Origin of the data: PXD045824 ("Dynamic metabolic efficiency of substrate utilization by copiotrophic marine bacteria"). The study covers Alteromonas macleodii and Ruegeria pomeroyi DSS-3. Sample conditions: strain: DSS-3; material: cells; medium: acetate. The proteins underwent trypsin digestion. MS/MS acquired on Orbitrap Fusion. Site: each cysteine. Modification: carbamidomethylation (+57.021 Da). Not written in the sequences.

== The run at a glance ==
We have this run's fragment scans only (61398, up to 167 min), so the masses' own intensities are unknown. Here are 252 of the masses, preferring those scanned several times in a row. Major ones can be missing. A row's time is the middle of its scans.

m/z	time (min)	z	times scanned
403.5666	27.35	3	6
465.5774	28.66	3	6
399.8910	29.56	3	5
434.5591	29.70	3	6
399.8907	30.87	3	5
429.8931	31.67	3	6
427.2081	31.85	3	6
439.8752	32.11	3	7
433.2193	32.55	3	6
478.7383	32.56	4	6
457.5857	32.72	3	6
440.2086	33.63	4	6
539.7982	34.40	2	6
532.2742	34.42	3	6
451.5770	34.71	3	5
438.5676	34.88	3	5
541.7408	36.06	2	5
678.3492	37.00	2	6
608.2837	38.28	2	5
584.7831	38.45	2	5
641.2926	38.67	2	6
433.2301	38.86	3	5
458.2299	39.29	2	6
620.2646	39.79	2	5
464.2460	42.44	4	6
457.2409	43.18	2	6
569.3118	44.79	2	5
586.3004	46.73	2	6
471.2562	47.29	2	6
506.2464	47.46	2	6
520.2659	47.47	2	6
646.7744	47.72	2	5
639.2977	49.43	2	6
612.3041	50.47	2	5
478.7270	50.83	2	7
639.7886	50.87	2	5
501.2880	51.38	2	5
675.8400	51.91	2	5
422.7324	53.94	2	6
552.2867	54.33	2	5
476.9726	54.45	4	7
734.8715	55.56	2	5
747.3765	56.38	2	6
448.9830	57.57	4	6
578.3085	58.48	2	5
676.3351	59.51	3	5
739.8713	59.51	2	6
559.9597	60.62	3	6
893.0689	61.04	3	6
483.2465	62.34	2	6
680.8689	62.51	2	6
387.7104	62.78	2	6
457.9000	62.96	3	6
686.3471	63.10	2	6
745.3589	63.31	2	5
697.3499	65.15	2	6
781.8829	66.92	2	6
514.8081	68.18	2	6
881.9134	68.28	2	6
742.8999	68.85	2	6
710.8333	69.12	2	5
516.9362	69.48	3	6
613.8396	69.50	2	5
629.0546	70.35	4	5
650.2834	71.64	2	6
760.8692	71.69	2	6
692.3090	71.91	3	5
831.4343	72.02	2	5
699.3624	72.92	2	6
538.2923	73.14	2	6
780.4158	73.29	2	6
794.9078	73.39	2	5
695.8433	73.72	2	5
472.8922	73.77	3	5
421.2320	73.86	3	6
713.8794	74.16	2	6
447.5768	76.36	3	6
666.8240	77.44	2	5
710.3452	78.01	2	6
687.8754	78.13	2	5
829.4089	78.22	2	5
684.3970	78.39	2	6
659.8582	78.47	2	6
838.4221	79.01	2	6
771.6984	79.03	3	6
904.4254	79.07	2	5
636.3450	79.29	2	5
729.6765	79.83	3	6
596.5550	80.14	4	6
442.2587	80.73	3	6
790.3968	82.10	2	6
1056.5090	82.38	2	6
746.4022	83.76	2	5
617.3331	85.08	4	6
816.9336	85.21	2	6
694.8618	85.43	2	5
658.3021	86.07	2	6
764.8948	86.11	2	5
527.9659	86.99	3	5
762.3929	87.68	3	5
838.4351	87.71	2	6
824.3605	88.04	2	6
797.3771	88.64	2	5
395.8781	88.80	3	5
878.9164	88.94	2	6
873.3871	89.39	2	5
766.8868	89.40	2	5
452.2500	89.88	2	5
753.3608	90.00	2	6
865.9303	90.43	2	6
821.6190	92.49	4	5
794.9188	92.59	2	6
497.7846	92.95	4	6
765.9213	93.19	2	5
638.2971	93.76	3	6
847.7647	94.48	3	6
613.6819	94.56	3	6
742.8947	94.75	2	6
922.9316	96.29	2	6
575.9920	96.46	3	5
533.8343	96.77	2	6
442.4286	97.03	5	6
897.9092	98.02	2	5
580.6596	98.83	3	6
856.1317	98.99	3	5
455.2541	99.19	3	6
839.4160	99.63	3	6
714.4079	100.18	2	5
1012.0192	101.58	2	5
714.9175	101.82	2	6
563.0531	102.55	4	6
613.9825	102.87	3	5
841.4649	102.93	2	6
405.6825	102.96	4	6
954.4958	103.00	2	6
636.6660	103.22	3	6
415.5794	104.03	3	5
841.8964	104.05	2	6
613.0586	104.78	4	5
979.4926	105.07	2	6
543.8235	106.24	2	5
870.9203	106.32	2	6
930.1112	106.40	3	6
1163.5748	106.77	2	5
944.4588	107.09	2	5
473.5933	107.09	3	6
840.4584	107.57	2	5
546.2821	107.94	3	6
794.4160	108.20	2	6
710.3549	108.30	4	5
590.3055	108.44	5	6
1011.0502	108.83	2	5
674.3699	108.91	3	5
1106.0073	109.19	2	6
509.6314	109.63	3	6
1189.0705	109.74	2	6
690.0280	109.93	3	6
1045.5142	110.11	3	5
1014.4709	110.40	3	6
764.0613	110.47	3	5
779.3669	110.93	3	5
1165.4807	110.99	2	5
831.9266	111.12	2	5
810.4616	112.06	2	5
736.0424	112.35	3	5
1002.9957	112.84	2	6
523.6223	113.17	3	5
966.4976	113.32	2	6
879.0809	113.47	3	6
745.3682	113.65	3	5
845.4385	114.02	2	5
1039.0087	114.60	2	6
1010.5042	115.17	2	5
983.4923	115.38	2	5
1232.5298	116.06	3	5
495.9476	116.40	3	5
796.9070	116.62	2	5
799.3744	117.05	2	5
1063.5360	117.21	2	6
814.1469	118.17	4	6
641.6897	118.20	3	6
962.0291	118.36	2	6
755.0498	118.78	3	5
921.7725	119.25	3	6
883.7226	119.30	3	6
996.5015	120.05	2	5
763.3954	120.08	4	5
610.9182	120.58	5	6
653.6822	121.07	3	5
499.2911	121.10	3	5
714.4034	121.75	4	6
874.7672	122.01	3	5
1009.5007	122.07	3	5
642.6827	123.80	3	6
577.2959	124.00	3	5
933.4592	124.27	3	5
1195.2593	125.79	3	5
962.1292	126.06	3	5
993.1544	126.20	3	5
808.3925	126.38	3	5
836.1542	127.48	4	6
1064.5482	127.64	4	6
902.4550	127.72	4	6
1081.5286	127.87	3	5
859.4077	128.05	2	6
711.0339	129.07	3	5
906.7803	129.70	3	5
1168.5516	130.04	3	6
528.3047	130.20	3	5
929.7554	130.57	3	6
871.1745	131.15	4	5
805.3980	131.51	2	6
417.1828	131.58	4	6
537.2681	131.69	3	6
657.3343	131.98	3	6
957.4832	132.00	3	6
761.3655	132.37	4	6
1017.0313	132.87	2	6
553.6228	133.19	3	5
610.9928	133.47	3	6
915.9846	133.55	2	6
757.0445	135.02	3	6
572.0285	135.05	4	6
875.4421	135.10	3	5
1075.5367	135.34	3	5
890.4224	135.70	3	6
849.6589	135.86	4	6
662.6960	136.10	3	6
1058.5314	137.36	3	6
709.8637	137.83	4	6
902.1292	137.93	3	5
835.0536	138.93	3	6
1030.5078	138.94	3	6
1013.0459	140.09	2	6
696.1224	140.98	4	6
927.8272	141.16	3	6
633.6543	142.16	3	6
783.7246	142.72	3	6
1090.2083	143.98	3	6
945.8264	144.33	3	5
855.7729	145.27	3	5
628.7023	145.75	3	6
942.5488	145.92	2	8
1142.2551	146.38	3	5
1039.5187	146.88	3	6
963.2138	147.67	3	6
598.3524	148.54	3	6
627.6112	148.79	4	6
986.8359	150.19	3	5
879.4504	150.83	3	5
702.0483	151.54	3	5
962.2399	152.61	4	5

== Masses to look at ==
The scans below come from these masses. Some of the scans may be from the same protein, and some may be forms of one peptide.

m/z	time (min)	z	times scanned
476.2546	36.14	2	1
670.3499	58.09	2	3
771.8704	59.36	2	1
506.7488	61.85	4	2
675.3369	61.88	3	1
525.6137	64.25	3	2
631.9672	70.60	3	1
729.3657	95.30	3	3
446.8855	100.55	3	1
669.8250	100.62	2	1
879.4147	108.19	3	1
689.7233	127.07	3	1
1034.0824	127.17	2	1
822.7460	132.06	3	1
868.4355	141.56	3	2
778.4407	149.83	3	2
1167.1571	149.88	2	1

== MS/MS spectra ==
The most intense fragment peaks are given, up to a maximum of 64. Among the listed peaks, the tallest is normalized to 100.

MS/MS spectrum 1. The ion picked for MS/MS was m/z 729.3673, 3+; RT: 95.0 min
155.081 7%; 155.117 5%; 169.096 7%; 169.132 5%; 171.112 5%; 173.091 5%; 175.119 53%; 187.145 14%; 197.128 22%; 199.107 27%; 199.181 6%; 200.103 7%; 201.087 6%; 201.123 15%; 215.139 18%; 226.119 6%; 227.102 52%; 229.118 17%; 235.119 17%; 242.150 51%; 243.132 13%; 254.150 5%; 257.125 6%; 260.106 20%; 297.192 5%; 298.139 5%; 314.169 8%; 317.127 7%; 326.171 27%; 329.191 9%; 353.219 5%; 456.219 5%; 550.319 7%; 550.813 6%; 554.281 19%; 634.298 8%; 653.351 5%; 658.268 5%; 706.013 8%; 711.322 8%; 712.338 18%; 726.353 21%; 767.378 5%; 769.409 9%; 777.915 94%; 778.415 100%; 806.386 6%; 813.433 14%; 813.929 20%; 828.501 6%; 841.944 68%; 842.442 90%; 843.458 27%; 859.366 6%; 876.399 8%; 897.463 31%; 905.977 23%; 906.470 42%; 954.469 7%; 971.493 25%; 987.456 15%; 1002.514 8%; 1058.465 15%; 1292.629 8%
Peak labels: no ion series assigned
Proposed peptide: no confident match

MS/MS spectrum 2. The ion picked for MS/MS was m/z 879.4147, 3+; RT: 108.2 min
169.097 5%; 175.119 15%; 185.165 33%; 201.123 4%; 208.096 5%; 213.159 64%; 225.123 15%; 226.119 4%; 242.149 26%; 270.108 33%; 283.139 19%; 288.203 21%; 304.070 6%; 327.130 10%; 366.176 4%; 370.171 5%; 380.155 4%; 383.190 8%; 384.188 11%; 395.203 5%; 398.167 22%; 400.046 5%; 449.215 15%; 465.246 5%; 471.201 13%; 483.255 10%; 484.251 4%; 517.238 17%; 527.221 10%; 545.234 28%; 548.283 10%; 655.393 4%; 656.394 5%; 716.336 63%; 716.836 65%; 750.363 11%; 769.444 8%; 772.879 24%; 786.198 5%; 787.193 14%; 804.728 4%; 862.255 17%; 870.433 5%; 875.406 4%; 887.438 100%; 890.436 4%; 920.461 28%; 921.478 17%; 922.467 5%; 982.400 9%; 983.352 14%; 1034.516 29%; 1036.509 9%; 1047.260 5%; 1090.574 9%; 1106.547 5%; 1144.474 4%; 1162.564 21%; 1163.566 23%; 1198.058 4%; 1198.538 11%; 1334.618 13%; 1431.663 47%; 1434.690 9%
Peak labels: no ion series assigned
Proposed peptide: no confident match
Seems to contain ions of: LVLPGDGAFPACAAELR [z=2] - y1 (175.119), b2 (213.159), y2 (288.203), y8 (887.438), y9 (1034.516), y11 (1162.564), y13 (1334.618), y14 (1431.663)

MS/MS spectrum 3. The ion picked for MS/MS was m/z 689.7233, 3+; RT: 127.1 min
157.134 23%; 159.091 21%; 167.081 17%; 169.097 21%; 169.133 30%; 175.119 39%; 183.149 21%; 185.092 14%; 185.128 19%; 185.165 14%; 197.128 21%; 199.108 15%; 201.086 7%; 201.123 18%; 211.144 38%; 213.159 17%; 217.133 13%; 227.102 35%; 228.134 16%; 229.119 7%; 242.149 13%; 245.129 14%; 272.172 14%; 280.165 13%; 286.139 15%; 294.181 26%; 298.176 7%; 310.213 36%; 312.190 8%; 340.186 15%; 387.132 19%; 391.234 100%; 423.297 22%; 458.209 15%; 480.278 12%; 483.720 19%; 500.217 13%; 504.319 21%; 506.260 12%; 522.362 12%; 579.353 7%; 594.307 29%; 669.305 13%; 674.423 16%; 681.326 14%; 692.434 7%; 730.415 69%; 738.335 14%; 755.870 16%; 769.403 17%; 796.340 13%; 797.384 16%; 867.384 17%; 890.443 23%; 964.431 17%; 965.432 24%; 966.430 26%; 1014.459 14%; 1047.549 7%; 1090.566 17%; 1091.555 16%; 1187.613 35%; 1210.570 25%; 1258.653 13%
Peak labels: y2 +FK (294.181), y3 +P (391.234), y4 +I (504.319), y6 +PE (730.415), y7 +C (890.443), y9 +SL (1090.566), y10 +P (1187.613), y10++ (594.307), y11 +A (1258.653), b2-H2O (169.097), b5-H2O (480.278), b6-H2O (579.353), b7-H2O (692.434), int. PSL-H2O (280.165), int. STP (286.139), int. PSL (298.176), int. PLV (310.213), int. TPL (312.190), int. PEI (340.186), int. CPE (387.132), int. PLVI (423.297), int. PSLC (458.209), int. LCPE (500.217), int. PLVIV (522.362)
Proposed peptide: VSTPLVIVAPSLCPEIPFK (prob. 90%)
Protein: Uncharacterized protein (SPO1226a, V5UZD1)

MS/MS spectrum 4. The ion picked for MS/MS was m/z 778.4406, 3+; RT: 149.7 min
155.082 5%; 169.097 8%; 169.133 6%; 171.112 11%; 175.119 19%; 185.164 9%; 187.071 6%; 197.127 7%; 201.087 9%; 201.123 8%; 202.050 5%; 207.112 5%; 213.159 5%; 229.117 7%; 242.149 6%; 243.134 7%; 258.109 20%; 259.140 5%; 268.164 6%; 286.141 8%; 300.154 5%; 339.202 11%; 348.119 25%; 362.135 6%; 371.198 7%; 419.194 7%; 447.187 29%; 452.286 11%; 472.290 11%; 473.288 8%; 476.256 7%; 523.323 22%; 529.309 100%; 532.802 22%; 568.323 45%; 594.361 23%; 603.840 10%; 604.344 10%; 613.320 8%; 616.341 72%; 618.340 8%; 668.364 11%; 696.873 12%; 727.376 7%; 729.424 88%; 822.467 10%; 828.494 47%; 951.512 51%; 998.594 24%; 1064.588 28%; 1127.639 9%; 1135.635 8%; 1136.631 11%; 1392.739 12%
Peak labels: y1 +R (175.119), y4 +PVT (472.290), y5 +G (529.309), y6 +S (616.341), y7 +L (729.424), y8 +V (828.494), y10 +GL (998.594), y11 +E (1127.639), b2 +AP (169.097), b4 +AV (339.202), b5 +L (452.286), b6 +A (523.323), b7 +A (594.361), b9 +LD (822.467), b10 +E (951.512), b11 +I (1064.588), b12 +A (1135.635), b15 +AEG (1392.739), y2-NH3 (259.140), int. GP (155.082), int. PV-CO (169.133), int. AV (171.112), int. VL-CO (185.164), int. EG (187.071), int. PV (197.127), int. AE (201.087), int. LS (201.123), int. VL (213.159), int. LD (229.117), int. EI (243.134), int. AEG (258.109), int. PAV (268.164), int. ALD (300.154), b12 isotope (1136.631)
Proposed peptide: APAVLAALDEIAAEGLVLSGPVTR (prob. 98%)
Protein: Glutathione S-transferase family protein (SPO3208, Q5LNJ6)

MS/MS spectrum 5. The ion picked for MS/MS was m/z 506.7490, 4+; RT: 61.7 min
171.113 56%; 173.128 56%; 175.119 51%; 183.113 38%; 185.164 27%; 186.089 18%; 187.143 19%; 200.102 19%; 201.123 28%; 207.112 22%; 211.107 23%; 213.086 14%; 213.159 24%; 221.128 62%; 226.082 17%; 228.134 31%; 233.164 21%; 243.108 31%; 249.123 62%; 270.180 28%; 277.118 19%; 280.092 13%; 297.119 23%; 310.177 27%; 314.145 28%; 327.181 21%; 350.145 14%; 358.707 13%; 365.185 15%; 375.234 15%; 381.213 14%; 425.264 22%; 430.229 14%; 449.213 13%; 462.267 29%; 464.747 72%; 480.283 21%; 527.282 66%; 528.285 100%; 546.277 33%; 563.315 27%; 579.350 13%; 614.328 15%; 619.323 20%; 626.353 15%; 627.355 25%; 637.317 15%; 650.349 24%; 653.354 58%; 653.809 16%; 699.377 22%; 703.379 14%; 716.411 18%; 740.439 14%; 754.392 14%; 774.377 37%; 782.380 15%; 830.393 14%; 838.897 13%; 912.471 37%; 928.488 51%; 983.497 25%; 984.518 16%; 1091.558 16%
Peak labels: y1 +R (175.119), y3 +HL (425.264), y5 +PM (653.354), y5++ (327.181), y8 +GTT (912.471), y14++ (774.377), y15++ +E (838.897), b2 +VT (201.123), y15-NH3++ (830.393), b2-H2O (183.113), a2 (173.128), int. GQQ (314.145)
Proposed peptide: VTFEGQQNHAGTTPMHLR (prob. 99%)
Protein: Amidase, hydantoinase/carbamoylase family (SPO3304, Q5LNA8)
Probably mixed in: IFTLHADHEQNASTSTVR [z=4] - y3 (375.234), y4 (462.267), y5 (563.315), y6 (650.349)

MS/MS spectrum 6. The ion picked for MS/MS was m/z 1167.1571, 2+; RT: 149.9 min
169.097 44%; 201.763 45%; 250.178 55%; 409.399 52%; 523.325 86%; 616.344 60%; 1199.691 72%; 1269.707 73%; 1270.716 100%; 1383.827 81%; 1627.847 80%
Same neutral mass as scan 4, at another charge and at about the same time. Shared peaks include that scan's b2, b6 and y6.
Peak labels: y6 (616.344), y13 (1269.707), b2 +AP (169.097), b6 (523.325), y13 isotope (1270.716)
Proposed peptide: APAVLAALDEIAAEGLVLSGPVTR (prob. 60%)
Protein: Glutathione S-transferase family protein (SPO3208, Q5LNJ6), if the peptide is right

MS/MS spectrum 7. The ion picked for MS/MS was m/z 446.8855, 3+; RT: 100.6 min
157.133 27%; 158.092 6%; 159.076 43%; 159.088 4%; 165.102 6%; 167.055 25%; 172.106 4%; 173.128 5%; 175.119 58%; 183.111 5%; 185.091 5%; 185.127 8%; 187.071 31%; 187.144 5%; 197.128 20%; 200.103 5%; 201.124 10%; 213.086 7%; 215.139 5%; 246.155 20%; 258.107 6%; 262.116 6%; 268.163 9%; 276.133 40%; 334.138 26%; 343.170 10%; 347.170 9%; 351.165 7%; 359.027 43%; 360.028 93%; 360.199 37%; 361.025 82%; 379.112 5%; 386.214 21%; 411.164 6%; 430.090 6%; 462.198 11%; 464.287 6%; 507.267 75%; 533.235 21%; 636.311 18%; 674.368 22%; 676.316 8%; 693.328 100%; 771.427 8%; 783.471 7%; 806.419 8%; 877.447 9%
Peak labels: y1 +R (175.119), y2 +A (246.155), y3 +N (360.199), y4 +F (507.267), y5 +E (636.311), y6 +G (693.328), y6++ (347.170), y7 +L (806.419), y8 +A (877.447), b2 +DA (187.071), b3 +F (334.138), b4 +Q (462.198), b5 +A (533.235), y1-NH3 (158.092), y3-NH3 (343.170), y6-NH3 (676.316), a2 (159.076), int. AL-CO (157.133), int. QA-CO (172.106), int. AL (185.127), int. QA (200.103), int. FN (262.116), int. FQ (276.133)
Proposed peptide: DAFQALGEFNAR (prob. 99%)
Protein: Amidase, hydantoinase/carbamoylase family (SPO3304, Q5LNA8)

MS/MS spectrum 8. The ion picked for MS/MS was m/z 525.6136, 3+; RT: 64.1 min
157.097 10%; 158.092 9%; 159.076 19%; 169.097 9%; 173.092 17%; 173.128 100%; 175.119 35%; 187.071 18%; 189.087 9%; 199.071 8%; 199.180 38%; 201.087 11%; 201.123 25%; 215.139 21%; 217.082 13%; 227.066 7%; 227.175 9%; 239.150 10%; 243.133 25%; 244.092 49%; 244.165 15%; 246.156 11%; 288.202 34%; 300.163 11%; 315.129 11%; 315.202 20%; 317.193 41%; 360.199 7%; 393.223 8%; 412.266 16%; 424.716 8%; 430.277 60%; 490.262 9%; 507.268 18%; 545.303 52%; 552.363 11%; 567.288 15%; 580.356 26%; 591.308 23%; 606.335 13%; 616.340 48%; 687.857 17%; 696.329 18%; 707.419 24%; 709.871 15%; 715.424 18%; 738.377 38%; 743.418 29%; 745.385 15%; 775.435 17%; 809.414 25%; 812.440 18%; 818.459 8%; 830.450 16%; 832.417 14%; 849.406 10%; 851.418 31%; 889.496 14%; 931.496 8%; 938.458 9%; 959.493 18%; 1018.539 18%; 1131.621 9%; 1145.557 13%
Peak labels: y1 +R (175.119), y2 +A (246.156), y3 +A (317.193), y4 +I (430.277), y5 +D (545.303), y6 +A (616.340), y7 +E (745.385), y8 +S (832.417), y13++ (709.871), b2 +GV (157.097), b4 +VR (412.266), b6 +PA (580.356), b7 +Y (743.418), b8 +S (830.450), b9 +E (959.493), b11 +AD (1145.557), y1-NH3 (158.092), y3-NH3 (300.163), b8-H2O (812.440), a6 (552.363), a7 (715.424), a9 (931.496)
Proposed peptide: GVVRPAYSEADIAAR (prob. 99%)
Protein: Amidase, hydantoinase/carbamoylase family (SPO3304, Q5LNA8)

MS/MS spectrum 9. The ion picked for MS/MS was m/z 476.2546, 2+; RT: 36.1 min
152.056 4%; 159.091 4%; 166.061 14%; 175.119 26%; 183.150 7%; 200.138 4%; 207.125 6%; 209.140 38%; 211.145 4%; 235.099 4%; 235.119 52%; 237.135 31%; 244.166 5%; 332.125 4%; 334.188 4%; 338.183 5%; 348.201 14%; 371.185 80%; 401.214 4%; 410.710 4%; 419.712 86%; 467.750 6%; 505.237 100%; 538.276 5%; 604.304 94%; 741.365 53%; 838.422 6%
Peak labels: y1 +R (175.119), y5 (505.237), y6 +V (604.304), y7 +H (741.365), y7++ (371.185), y8 +P (838.422), y8++ (419.712), b2 +IP (211.145), b3 +H (348.201), y8-H2O++ (410.710), a2 (183.150), int. PH-CO (207.125), int. HV-CO (209.140), int. PH (235.119), int. HV (237.135), int. PHV (334.188)
Proposed peptide: IPHVSGGER (prob. 99%)
Protein: Uncharacterized protein (SPO1226a, V5UZD1)

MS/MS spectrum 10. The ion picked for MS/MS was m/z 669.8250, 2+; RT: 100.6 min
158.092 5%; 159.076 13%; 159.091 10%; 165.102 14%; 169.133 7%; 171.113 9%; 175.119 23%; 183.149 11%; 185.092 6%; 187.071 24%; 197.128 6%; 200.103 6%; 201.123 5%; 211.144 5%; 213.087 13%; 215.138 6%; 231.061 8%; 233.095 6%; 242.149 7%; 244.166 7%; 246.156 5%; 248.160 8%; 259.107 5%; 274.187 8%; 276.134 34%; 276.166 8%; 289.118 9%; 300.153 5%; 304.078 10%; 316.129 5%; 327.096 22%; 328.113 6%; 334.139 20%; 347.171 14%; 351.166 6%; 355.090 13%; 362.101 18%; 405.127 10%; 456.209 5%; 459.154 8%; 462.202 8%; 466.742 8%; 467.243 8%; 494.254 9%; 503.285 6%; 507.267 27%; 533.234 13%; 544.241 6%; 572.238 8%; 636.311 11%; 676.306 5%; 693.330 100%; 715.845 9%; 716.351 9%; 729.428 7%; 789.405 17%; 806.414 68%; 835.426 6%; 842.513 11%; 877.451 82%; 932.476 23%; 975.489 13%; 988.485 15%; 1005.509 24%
Same neutral mass as scan 7, in a different charge state and at about the same time. Recurring here: scan 7's y1, y2, y4, y5, y6, y6++, y7 and y8.
Peak labels: y1 +R (175.119), y2 +A (246.156), y4 +FN (507.267), y5 +E (636.311), y6 +G (693.330), y6++ (347.171), y7 +L (806.414), y8 +A (877.451), y9 +Q (1005.509), b2 +DA (187.071), b3 +F (334.139), b4 +Q (462.202), b5 +A (533.234), y1-NH3 (158.092), y6-NH3 (676.306), y9-NH3 (988.485), y9-H2O++ (494.254), b3-H2O (316.129), a2 (159.076), int. LG (171.113), int. QA (200.103), int. ALG (242.149), int. FQ (276.134), int. LGE (300.153)
Proposed peptide: DAFQALGEFNAR (prob. 99%)
Protein: Amidase, hydantoinase/carbamoylase family (SPO3304, Q5LNA8)

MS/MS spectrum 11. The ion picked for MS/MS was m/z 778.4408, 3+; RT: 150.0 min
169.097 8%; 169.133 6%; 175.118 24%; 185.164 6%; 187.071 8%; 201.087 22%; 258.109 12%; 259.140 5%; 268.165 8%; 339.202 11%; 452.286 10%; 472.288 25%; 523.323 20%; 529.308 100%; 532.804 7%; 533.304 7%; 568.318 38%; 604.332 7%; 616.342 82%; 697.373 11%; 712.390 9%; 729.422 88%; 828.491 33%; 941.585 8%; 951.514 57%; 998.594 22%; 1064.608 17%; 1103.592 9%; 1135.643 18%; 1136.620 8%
The same precursor as scan 4 and at about the same time. Recurring here: that scan's b12, y1, y4, y5, y6, y7, y8 and y10.
Peak labels: y1 +R (175.118), y4 +PVT (472.288), y5 +G (529.308), y6 +S (616.342), y7 +L (729.422), y8 +V (828.491), y9 +L (941.585), y10 +G (998.594), b2 +AP (169.097), b4 +AV (339.202), b5 +L (452.286), b6 +A (523.323), b10 (951.514), b11 +I (1064.608), b12 +A (1135.643), y2-NH3 (259.140), y7-NH3 (712.390), int. EG (187.071), int. AE (201.087), int. AEG (258.109), int. PAV (268.165)
Proposed peptide: APAVLAALDEIAAEGLVLSGPVTR (prob. 99%)
Protein: Glutathione S-transferase family protein (SPO3208, Q5LNJ6)

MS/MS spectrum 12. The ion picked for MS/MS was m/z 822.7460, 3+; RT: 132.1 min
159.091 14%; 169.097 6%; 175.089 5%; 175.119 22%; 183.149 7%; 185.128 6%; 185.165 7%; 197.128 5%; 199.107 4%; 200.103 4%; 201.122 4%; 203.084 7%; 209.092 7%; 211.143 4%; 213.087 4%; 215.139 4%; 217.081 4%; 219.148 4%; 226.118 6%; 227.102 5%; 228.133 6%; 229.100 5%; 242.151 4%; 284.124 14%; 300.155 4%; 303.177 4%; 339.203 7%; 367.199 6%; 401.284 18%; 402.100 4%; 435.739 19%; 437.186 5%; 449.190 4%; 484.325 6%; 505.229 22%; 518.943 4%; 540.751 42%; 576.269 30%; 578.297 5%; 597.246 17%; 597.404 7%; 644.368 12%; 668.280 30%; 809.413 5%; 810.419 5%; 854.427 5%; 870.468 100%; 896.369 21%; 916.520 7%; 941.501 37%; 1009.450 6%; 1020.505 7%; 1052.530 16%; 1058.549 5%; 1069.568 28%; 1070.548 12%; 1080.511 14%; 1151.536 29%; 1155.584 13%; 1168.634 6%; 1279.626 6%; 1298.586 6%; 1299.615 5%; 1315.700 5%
Peak labels: y1 +R (175.119), y3 +LL (401.284), y6 +GAD (644.368), y8 +PE (870.468), y8++ (435.739), y9 +A (941.501), y10 +Q (1069.568), y11 +V (1168.634), y12 +F (1315.700), b5 (597.246), b6 +A (668.280), b8 +PM (896.369), b9 +I (1009.450), b9++ (505.229), b10 +A (1080.511), b10++ (540.751), b11 +A (1151.536), b11++ (576.269), b12 +F (1298.586), y10-NH3 (1052.530), int. AP (169.097), int. LA (185.128), int. PE-CO (199.107), int. QA (200.103), int. PE-H2O (209.092), int. PE (227.102), int. VQ (228.133), int. PM (229.100), int. PEG (284.124), int. ADL (300.155)
Proposed peptide: ADCHLAPMIAAFVQAPEGADLLR (prob. 99%)
Protein: Glutathione S-transferase family protein (SPO3208, Q5LNJ6)

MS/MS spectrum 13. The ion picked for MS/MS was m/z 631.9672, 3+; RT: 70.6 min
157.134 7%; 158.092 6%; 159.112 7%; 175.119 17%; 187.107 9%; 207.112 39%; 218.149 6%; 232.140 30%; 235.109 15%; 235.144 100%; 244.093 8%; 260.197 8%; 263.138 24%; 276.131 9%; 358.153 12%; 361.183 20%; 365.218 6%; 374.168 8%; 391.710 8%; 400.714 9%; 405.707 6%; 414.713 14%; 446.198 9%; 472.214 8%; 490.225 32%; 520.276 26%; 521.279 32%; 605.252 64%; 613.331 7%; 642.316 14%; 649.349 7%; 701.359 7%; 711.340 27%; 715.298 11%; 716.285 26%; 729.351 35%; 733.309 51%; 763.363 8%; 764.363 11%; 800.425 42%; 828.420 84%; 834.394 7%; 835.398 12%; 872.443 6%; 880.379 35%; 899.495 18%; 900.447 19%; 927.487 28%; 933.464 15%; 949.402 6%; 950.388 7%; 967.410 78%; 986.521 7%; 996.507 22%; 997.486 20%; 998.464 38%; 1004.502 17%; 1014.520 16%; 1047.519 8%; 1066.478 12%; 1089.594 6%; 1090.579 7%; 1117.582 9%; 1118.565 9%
Peak labels: y1 +R (175.119), y2 +G (232.140), y3 +E (361.183), y4 +E (490.225), y5 +D (605.252), y6 +Q (733.309), y7 +F (880.379), y8 +S (967.410), y9 +V (1066.478), b4 (446.198), b6 +PV (642.316), b7 +S (729.351), b8 +V (828.420), b8++ (414.713), b9 +V (927.487), b10 +S (1014.520), y1-NH3 (158.092), y4-H2O (472.214), y6-H2O (715.298), y6-NH3 (716.285), y6-H2O++ (358.153), y8-H2O (949.402), y8-NH3 (950.388), b7-H2O (711.340), b8-H2O++ (405.707), b10-H2O (996.507), b10-NH3 (997.486), a7 (701.359), a8 (800.425), a9 (899.495), a10 (986.521), int. VS-CO (159.112), int. VS (187.107), int. SF-CO (207.112), int. SF (235.109), int. QD (244.093)
Proposed peptide: SSDRPVSVVSFQDEEGR (prob. 99%)
Protein: Amidase, hydantoinase/carbamoylase family (SPO3304, Q5LNA8)

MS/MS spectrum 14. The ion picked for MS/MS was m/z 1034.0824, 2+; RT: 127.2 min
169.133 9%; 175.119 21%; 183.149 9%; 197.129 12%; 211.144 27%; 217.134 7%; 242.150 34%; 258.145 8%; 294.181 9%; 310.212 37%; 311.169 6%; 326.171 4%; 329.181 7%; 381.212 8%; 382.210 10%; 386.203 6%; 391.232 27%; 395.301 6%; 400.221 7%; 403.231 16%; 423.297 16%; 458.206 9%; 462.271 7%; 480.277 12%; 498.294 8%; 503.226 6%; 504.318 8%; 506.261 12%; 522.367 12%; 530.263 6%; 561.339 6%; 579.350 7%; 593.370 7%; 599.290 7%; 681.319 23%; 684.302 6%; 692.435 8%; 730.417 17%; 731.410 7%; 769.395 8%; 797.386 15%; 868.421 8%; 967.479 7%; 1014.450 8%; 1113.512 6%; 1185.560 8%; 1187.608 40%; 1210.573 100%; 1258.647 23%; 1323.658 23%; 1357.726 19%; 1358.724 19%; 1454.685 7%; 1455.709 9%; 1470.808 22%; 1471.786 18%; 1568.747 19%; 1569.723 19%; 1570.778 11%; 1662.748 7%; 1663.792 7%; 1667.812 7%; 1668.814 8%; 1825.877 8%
Same neutral mass as scan 3, in a different charge state and at about the same time. Recurring here: scan 3's y2, y3, y4, y6, y10 and y11.
Peak labels: y2 +FK (294.181), y3 +P (391.232), y4 +I (504.318), y6 +PE (730.417), y10 (1187.608), y11 +A (1258.647), y12 +V (1357.726), y13 +I (1470.808), b5 (498.294), b5-H2O (480.277), b6-H2O (579.350), b7-H2O (692.435), int. PLV (310.212), int. PLVI (423.297), int. PSLC (458.206), int. PLVIV (522.367), int. PSLCPE (684.302), y12 isotope (1358.724)
Proposed peptide: VSTPLVIVAPSLCPEIPFK (prob. 99%)
Protein: Uncharacterized protein (SPO1226a, V5UZD1)
Probably mixed in: IQSAVNMLPVFADYDIDR [z=2] - y1 (175.119), b2 (242.150), b3 (329.181), b4 (400.221), y3 (403.231), y5 (681.319), y8 (1014.450), y10 (1210.573), y11 (1323.658), y13 (1568.747), y14 (1667.812), y16 (1825.877)

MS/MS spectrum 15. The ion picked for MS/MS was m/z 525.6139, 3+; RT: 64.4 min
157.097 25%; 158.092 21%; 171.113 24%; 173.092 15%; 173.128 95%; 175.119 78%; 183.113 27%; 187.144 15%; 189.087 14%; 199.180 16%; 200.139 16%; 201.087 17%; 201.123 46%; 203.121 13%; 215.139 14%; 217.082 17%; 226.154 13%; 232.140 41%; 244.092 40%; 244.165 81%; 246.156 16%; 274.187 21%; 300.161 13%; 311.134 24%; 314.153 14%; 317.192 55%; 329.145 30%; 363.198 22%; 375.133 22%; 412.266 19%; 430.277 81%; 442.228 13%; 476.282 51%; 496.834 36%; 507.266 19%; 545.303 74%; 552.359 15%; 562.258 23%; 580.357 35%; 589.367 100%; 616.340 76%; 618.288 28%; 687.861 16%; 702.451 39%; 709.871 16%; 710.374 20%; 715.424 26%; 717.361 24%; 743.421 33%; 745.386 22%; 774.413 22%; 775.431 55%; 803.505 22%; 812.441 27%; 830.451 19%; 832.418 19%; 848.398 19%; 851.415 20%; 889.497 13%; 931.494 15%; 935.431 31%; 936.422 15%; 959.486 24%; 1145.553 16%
The same precursor as scan 8 and at about the same time. Shared peaks include scan 8's y2, y3, y4, y5, y6, y7, y8 and y13++.
Peak labels: y1 +R (175.119), y2 +A (246.156), y3 +A (317.192), y4 +I (430.277), y5 +D (545.303), y6 +A (616.340), y7 +E (745.386), y8 +S (832.418), y13++ (709.871), b2 +GV (157.097), b4 +VR (412.266), b6 +PA (580.357), b7 +Y (743.421), b8 +S (830.451), b9 +E (959.486), b11 +AD (1145.553), y1-NH3 (158.092), b8-H2O (812.441), a6 (552.359), a7 (715.424), a9 (931.494), y13++ isotope (710.374)
Proposed peptide: GVVRPAYSEADIAAR (prob. 99%)
Protein: Amidase, hydantoinase/carbamoylase family (SPO3304, Q5LNA8)

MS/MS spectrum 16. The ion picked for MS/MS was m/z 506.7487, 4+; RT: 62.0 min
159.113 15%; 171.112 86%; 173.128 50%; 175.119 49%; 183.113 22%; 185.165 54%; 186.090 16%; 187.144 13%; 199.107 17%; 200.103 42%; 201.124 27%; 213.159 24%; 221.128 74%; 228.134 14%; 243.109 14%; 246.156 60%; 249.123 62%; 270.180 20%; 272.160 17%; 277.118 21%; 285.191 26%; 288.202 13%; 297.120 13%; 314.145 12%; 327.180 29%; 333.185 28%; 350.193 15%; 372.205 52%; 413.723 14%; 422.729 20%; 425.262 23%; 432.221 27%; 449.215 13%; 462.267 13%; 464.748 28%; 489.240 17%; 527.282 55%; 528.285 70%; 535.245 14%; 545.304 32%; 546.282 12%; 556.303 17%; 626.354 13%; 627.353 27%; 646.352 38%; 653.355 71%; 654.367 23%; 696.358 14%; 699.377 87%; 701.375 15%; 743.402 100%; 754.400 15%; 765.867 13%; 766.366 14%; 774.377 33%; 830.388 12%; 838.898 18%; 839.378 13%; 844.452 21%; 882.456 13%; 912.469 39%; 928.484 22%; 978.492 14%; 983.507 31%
Same precursor as scan 5 and at about the same time. Recurring here: scan 5's b2, y1, y3, y5, y5++, y8, y14++ and y15++.
Peak labels: y1 +R (175.119), y2 +L (288.202), y3 +H (425.262), y4 +M (556.303), y5 +P (653.355), y5++ (327.180), y6 +T (754.400), y8 +GT (912.469), y9 +A (983.507), y14++ (774.377), y15++ +E (838.898), b2 +VT (201.124), y14-NH3++ (765.867), y15-NH3++ (830.388), b2-H2O (183.113), a2 (173.128), int. GQQ (314.145), y14-NH3++ isotope (766.366)
Proposed peptide: VTFEGQQNHAGTTPMHLR (prob. 99%)
Protein: Amidase, hydantoinase/carbamoylase family (SPO3304, Q5LNA8)

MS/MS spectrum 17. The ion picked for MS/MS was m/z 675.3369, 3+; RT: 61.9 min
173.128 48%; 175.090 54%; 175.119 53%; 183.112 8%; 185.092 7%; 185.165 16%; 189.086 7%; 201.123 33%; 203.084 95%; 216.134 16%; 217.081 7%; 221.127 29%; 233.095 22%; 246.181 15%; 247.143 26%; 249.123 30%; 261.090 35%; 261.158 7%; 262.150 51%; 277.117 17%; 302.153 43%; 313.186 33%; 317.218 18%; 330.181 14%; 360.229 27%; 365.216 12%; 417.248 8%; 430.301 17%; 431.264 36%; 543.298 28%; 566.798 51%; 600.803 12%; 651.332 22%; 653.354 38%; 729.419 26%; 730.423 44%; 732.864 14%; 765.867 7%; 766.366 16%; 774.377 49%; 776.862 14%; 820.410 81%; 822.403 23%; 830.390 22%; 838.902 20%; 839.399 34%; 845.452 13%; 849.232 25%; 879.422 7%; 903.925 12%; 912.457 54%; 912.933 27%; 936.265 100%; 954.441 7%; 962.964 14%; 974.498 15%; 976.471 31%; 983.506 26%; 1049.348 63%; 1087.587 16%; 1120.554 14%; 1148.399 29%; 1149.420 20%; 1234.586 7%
The same neutral mass as scan 5, in a different charge state and at about the same time. The peaks in common include that scan's b2, y1, y5, y14++ and y15++.
Peak labels: y1 +R (175.119), y5 (653.354), y9 (983.506), y14++ (774.377), y15++ +E (838.902), y17++ +TF (962.964), b2 +VT (201.123), y14-NH3++ (765.867), y15-NH3++ (830.390), y16-NH3++ (903.925), y17-NH3++ (954.441), b2-H2O (183.112), b3-H2O (330.181), a2 (173.128), y15++ isotope (839.399)
Proposed peptide: VTFEGQQNHAGTTPMHLR (prob. 90%)
Protein: Amidase, hydantoinase/carbamoylase family (SPO3304, Q5LNA8)

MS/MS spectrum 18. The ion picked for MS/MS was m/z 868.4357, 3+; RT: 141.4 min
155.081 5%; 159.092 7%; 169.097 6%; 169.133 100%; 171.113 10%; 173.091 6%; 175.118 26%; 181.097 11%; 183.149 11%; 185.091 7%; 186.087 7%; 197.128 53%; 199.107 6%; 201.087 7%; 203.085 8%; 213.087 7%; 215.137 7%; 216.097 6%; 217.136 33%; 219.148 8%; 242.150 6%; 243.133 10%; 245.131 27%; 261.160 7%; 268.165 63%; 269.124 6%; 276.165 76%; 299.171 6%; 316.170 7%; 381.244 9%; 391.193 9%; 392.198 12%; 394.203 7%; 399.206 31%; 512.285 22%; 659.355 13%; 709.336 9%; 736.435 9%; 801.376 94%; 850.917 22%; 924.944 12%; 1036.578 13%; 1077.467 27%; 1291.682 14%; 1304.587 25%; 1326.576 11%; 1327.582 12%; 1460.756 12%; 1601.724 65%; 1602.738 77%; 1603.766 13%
Peak labels: y1 +R (175.118), y2 +T (276.165), y3 +D (391.193), y9 (1077.467), y12 +GGI (1304.587), y13++ +I (709.336), y15 +PS (1601.724), y15++ (801.376), y16++ +V (850.917), b2 +LM (245.131), b5 +PVA (512.285), a2 (217.136), int. PV-CO (169.133), int. VA (171.113), int. AE-CO (173.091), int. PS (185.091), int. PV (197.128), int. AE (201.087), int. AM (203.085), int. LF (261.160), int. PVA (268.165), int. AML (316.170), int. MLF (392.198), int. MPVA (399.206), int. PVAMLF (659.355), y15 isotope (1602.738)
Proposed peptide: LMPVAMLFVPSIGGISHDFAEDTR (prob. 90%)
Protein: Amidase, hydantoinase/carbamoylase family (SPO3304, Q5LNA8)

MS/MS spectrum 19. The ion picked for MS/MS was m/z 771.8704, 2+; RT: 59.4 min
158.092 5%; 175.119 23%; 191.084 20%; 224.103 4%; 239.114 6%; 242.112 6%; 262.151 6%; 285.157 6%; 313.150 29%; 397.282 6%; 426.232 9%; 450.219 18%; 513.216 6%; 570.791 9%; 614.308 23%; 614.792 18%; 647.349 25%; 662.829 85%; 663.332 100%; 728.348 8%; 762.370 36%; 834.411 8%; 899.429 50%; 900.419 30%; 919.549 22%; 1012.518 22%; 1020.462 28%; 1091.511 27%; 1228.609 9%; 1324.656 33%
Peak labels: y1 +R (175.119), y2 +S (262.151), y6 (647.349), y7 +D (762.370), y8 +H (899.429), y8++ (450.219), y9 +L (1012.518), y11++ +GA (570.791), y12++ +S (614.308), y13 +P (1324.656), y13++ (662.829), y14++ +M (728.348), y1-NH3 (158.092), b6-H2O (513.216), a2 (191.084), int. PSG-H2O (224.103), int. PSG (242.112), int. PSGA (313.150), int. PSGAL (426.232), y13++ isotope (663.332)
Proposed peptide: SMPSGALHDATNVSR (prob. 99%)
Protein: Amidase, hydantoinase/carbamoylase family (SPO3304, Q5LNA8)

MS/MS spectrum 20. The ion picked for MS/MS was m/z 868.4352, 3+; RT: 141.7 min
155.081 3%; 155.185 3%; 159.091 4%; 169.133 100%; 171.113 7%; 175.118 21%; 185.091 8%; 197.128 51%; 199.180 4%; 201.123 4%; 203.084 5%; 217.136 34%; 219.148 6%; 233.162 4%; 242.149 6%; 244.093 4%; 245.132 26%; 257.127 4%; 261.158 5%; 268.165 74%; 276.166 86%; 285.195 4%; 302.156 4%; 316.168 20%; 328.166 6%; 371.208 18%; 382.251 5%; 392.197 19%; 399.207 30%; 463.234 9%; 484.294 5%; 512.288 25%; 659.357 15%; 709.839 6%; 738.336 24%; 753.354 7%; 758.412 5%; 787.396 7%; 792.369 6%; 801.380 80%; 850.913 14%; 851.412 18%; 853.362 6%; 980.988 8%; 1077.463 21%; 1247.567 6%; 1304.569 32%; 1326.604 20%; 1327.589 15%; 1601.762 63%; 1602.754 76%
Same precursor as scan 18 and at about the same time. The peaks in common include scan 18's b2, b5, y1, y2, y9, y12, y15++ and y16++.
Peak labels: y1 +R (175.118), y2 +T (276.166), y6 (738.336), y7 +D (853.362), y9 +SH (1077.463), y11 +GI (1247.567), y12 +G (1304.569), y15 +PSI (1601.762), y15++ (801.380), y16++ +V (850.913), y18++ +LF (980.988), b2 +LM (245.132), b5 +PVA (512.288), y15-H2O++ (792.369), a2 (217.136), a5 (484.294), int. PV-CO (169.133), int. VA (171.113), int. PS (185.091), int. PV (197.128), int. SI (201.123), int. AM (203.084), int. LF-CO (233.162), int. LF (261.158), int. PVA (268.165), int. AML (316.168), int. MPV (328.166), int. MLF (392.197), int. MPVA (399.207), int. AMLF (463.234), int. PVAMLF (659.357), y16++ isotope (851.412), y15 isotope (1602.754)
Proposed peptide: LMPVAMLFVPSIGGISHDFAEDTR (prob. 99%)
Protein: Amidase, hydantoinase/carbamoylase family (SPO3304, Q5LNA8)

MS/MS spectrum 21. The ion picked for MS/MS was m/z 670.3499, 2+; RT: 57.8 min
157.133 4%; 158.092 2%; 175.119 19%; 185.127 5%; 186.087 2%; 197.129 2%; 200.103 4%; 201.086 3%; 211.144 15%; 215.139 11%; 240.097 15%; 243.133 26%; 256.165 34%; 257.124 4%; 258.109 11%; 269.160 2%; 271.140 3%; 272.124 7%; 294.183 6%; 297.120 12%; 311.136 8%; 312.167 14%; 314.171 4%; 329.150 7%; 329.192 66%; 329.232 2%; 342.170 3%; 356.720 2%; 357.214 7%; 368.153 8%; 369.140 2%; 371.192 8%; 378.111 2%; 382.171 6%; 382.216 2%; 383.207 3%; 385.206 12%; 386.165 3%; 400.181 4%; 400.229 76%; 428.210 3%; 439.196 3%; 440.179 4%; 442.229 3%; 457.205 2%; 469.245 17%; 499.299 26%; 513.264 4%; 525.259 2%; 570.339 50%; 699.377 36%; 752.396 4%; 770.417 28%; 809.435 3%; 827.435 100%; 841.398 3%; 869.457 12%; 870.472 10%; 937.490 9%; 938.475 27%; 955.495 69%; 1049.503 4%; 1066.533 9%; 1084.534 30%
Peak labels: y1 +R (175.119), y3 +PG (329.192), y4 +A (400.229), y5 +V (499.299), y6 +A (570.339), y7 +E (699.377), y8 +A (770.417), y9 +G (827.435), y10 +Q (955.495), y11 +E (1084.534), b3 +AAL (256.165), b4 +E (385.206), b5 +Q (513.264), b9 (841.398), y1-NH3 (158.092), y3-NH3 (312.167), y4-NH3 (383.207), y8-H2O (752.396), y10-H2O (937.490), y10-NH3 (938.475), y10-H2O++ (469.245), y11-H2O (1066.533), a4 (357.214), int. AL-CO (157.133), int. AL (185.127), int. QG (186.087), int. AE (201.086), int. LE-CO (215.139), int. EQ-H2O (240.097), int. LE (243.133), int. QGA (257.124), int. EQ (258.109), int. AEA (272.124), int. ALE (314.171), int. LEQ (371.192), int. EQGA (386.165), int. LEQG (428.210), int. ALEQ (442.229)
Proposed peptide: AALEQGAEAVAPGR (prob. 99%)
Protein: Amidase, hydantoinase/carbamoylase family (SPO3304, Q5LNA8)

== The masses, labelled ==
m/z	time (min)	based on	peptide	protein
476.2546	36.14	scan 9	IPHVSGGER	Uncharacterized protein (V5UZD1)
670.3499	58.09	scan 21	AALEQGAEAVAPGR	Amidase, hydantoinase/carbamoylase family (Q5LNA8)
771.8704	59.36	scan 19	SMPSGALHDATNVSR	Amidase, hydantoinase/carbamoylase family (Q5LNA8)
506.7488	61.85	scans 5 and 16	VTFEGQQNHAGTTPMHLR	Amidase, hydantoinase/carbamoylase family (Q5LNA8)
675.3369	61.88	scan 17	VTFEGQQNHAGTTPMHLR	Amidase, hydantoinase/carbamoylase family (Q5LNA8)
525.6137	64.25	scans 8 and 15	GVVRPAYSEADIAAR	Amidase, hydantoinase/carbamoylase family (Q5LNA8)
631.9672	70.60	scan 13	SSDRPVSVVSFQDEEGR	Amidase, hydantoinase/carbamoylase family (Q5LNA8)
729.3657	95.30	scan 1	no label	-
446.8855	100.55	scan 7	DAFQALGEFNAR	Amidase, hydantoinase/carbamoylase family (Q5LNA8)
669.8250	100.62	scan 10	DAFQALGEFNAR	Amidase, hydantoinase/carbamoylase family (Q5LNA8)
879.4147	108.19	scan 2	no label	-
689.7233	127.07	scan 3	VSTPLVIVAPSLCPEIPFK	Uncharacterized protein (V5UZD1)
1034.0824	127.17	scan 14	VSTPLVIVAPSLCPEIPFK	Uncharacterized protein (V5UZD1)
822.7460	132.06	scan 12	ADCHLAPMIAAFVQAPEGADLLR	Glutathione S-transferase family protein (Q5LNJ6)
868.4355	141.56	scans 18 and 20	LMPVAMLFVPSIGGISHDFAEDTR	Amidase, hydantoinase/carbamoylase family (Q5LNA8)
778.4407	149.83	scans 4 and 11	APAVLAALDEIAAEGLVLSGPVTR	Glutathione S-transferase family protein (Q5LNJ6)
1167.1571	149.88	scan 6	APAVLAALDEIAAEGLVLSGPVTR (uncertain)	Glutathione S-transferase family protein (Q5LNJ6), if the peptide is right

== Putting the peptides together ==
- Scans 3, 9 and 14: 2 peptides of Uncharacterized protein (SPO1226a, V5UZD1). These scans cover residues 46-64 and 97-105 of its 119 residues.
- Scans 4, 11 and 12: 2 peptides of Glutathione S-transferase family protein (SPO3208, Q5LNJ6). These scans cover residues 137-183 of its 209 residues. Scan 6 may belong here too.
- Scans 5, 7, 8, 10, 13, 15, 16, 17, 18, 19, 20 and 21: 7 peptides of Amidase, hydantoinase/carbamoylase family (SPO3304, Q5LNA8). These scans cover residues 26-40, 101-117, 202-219, 221-232, 321-334 and 337-375 of its 394 residues.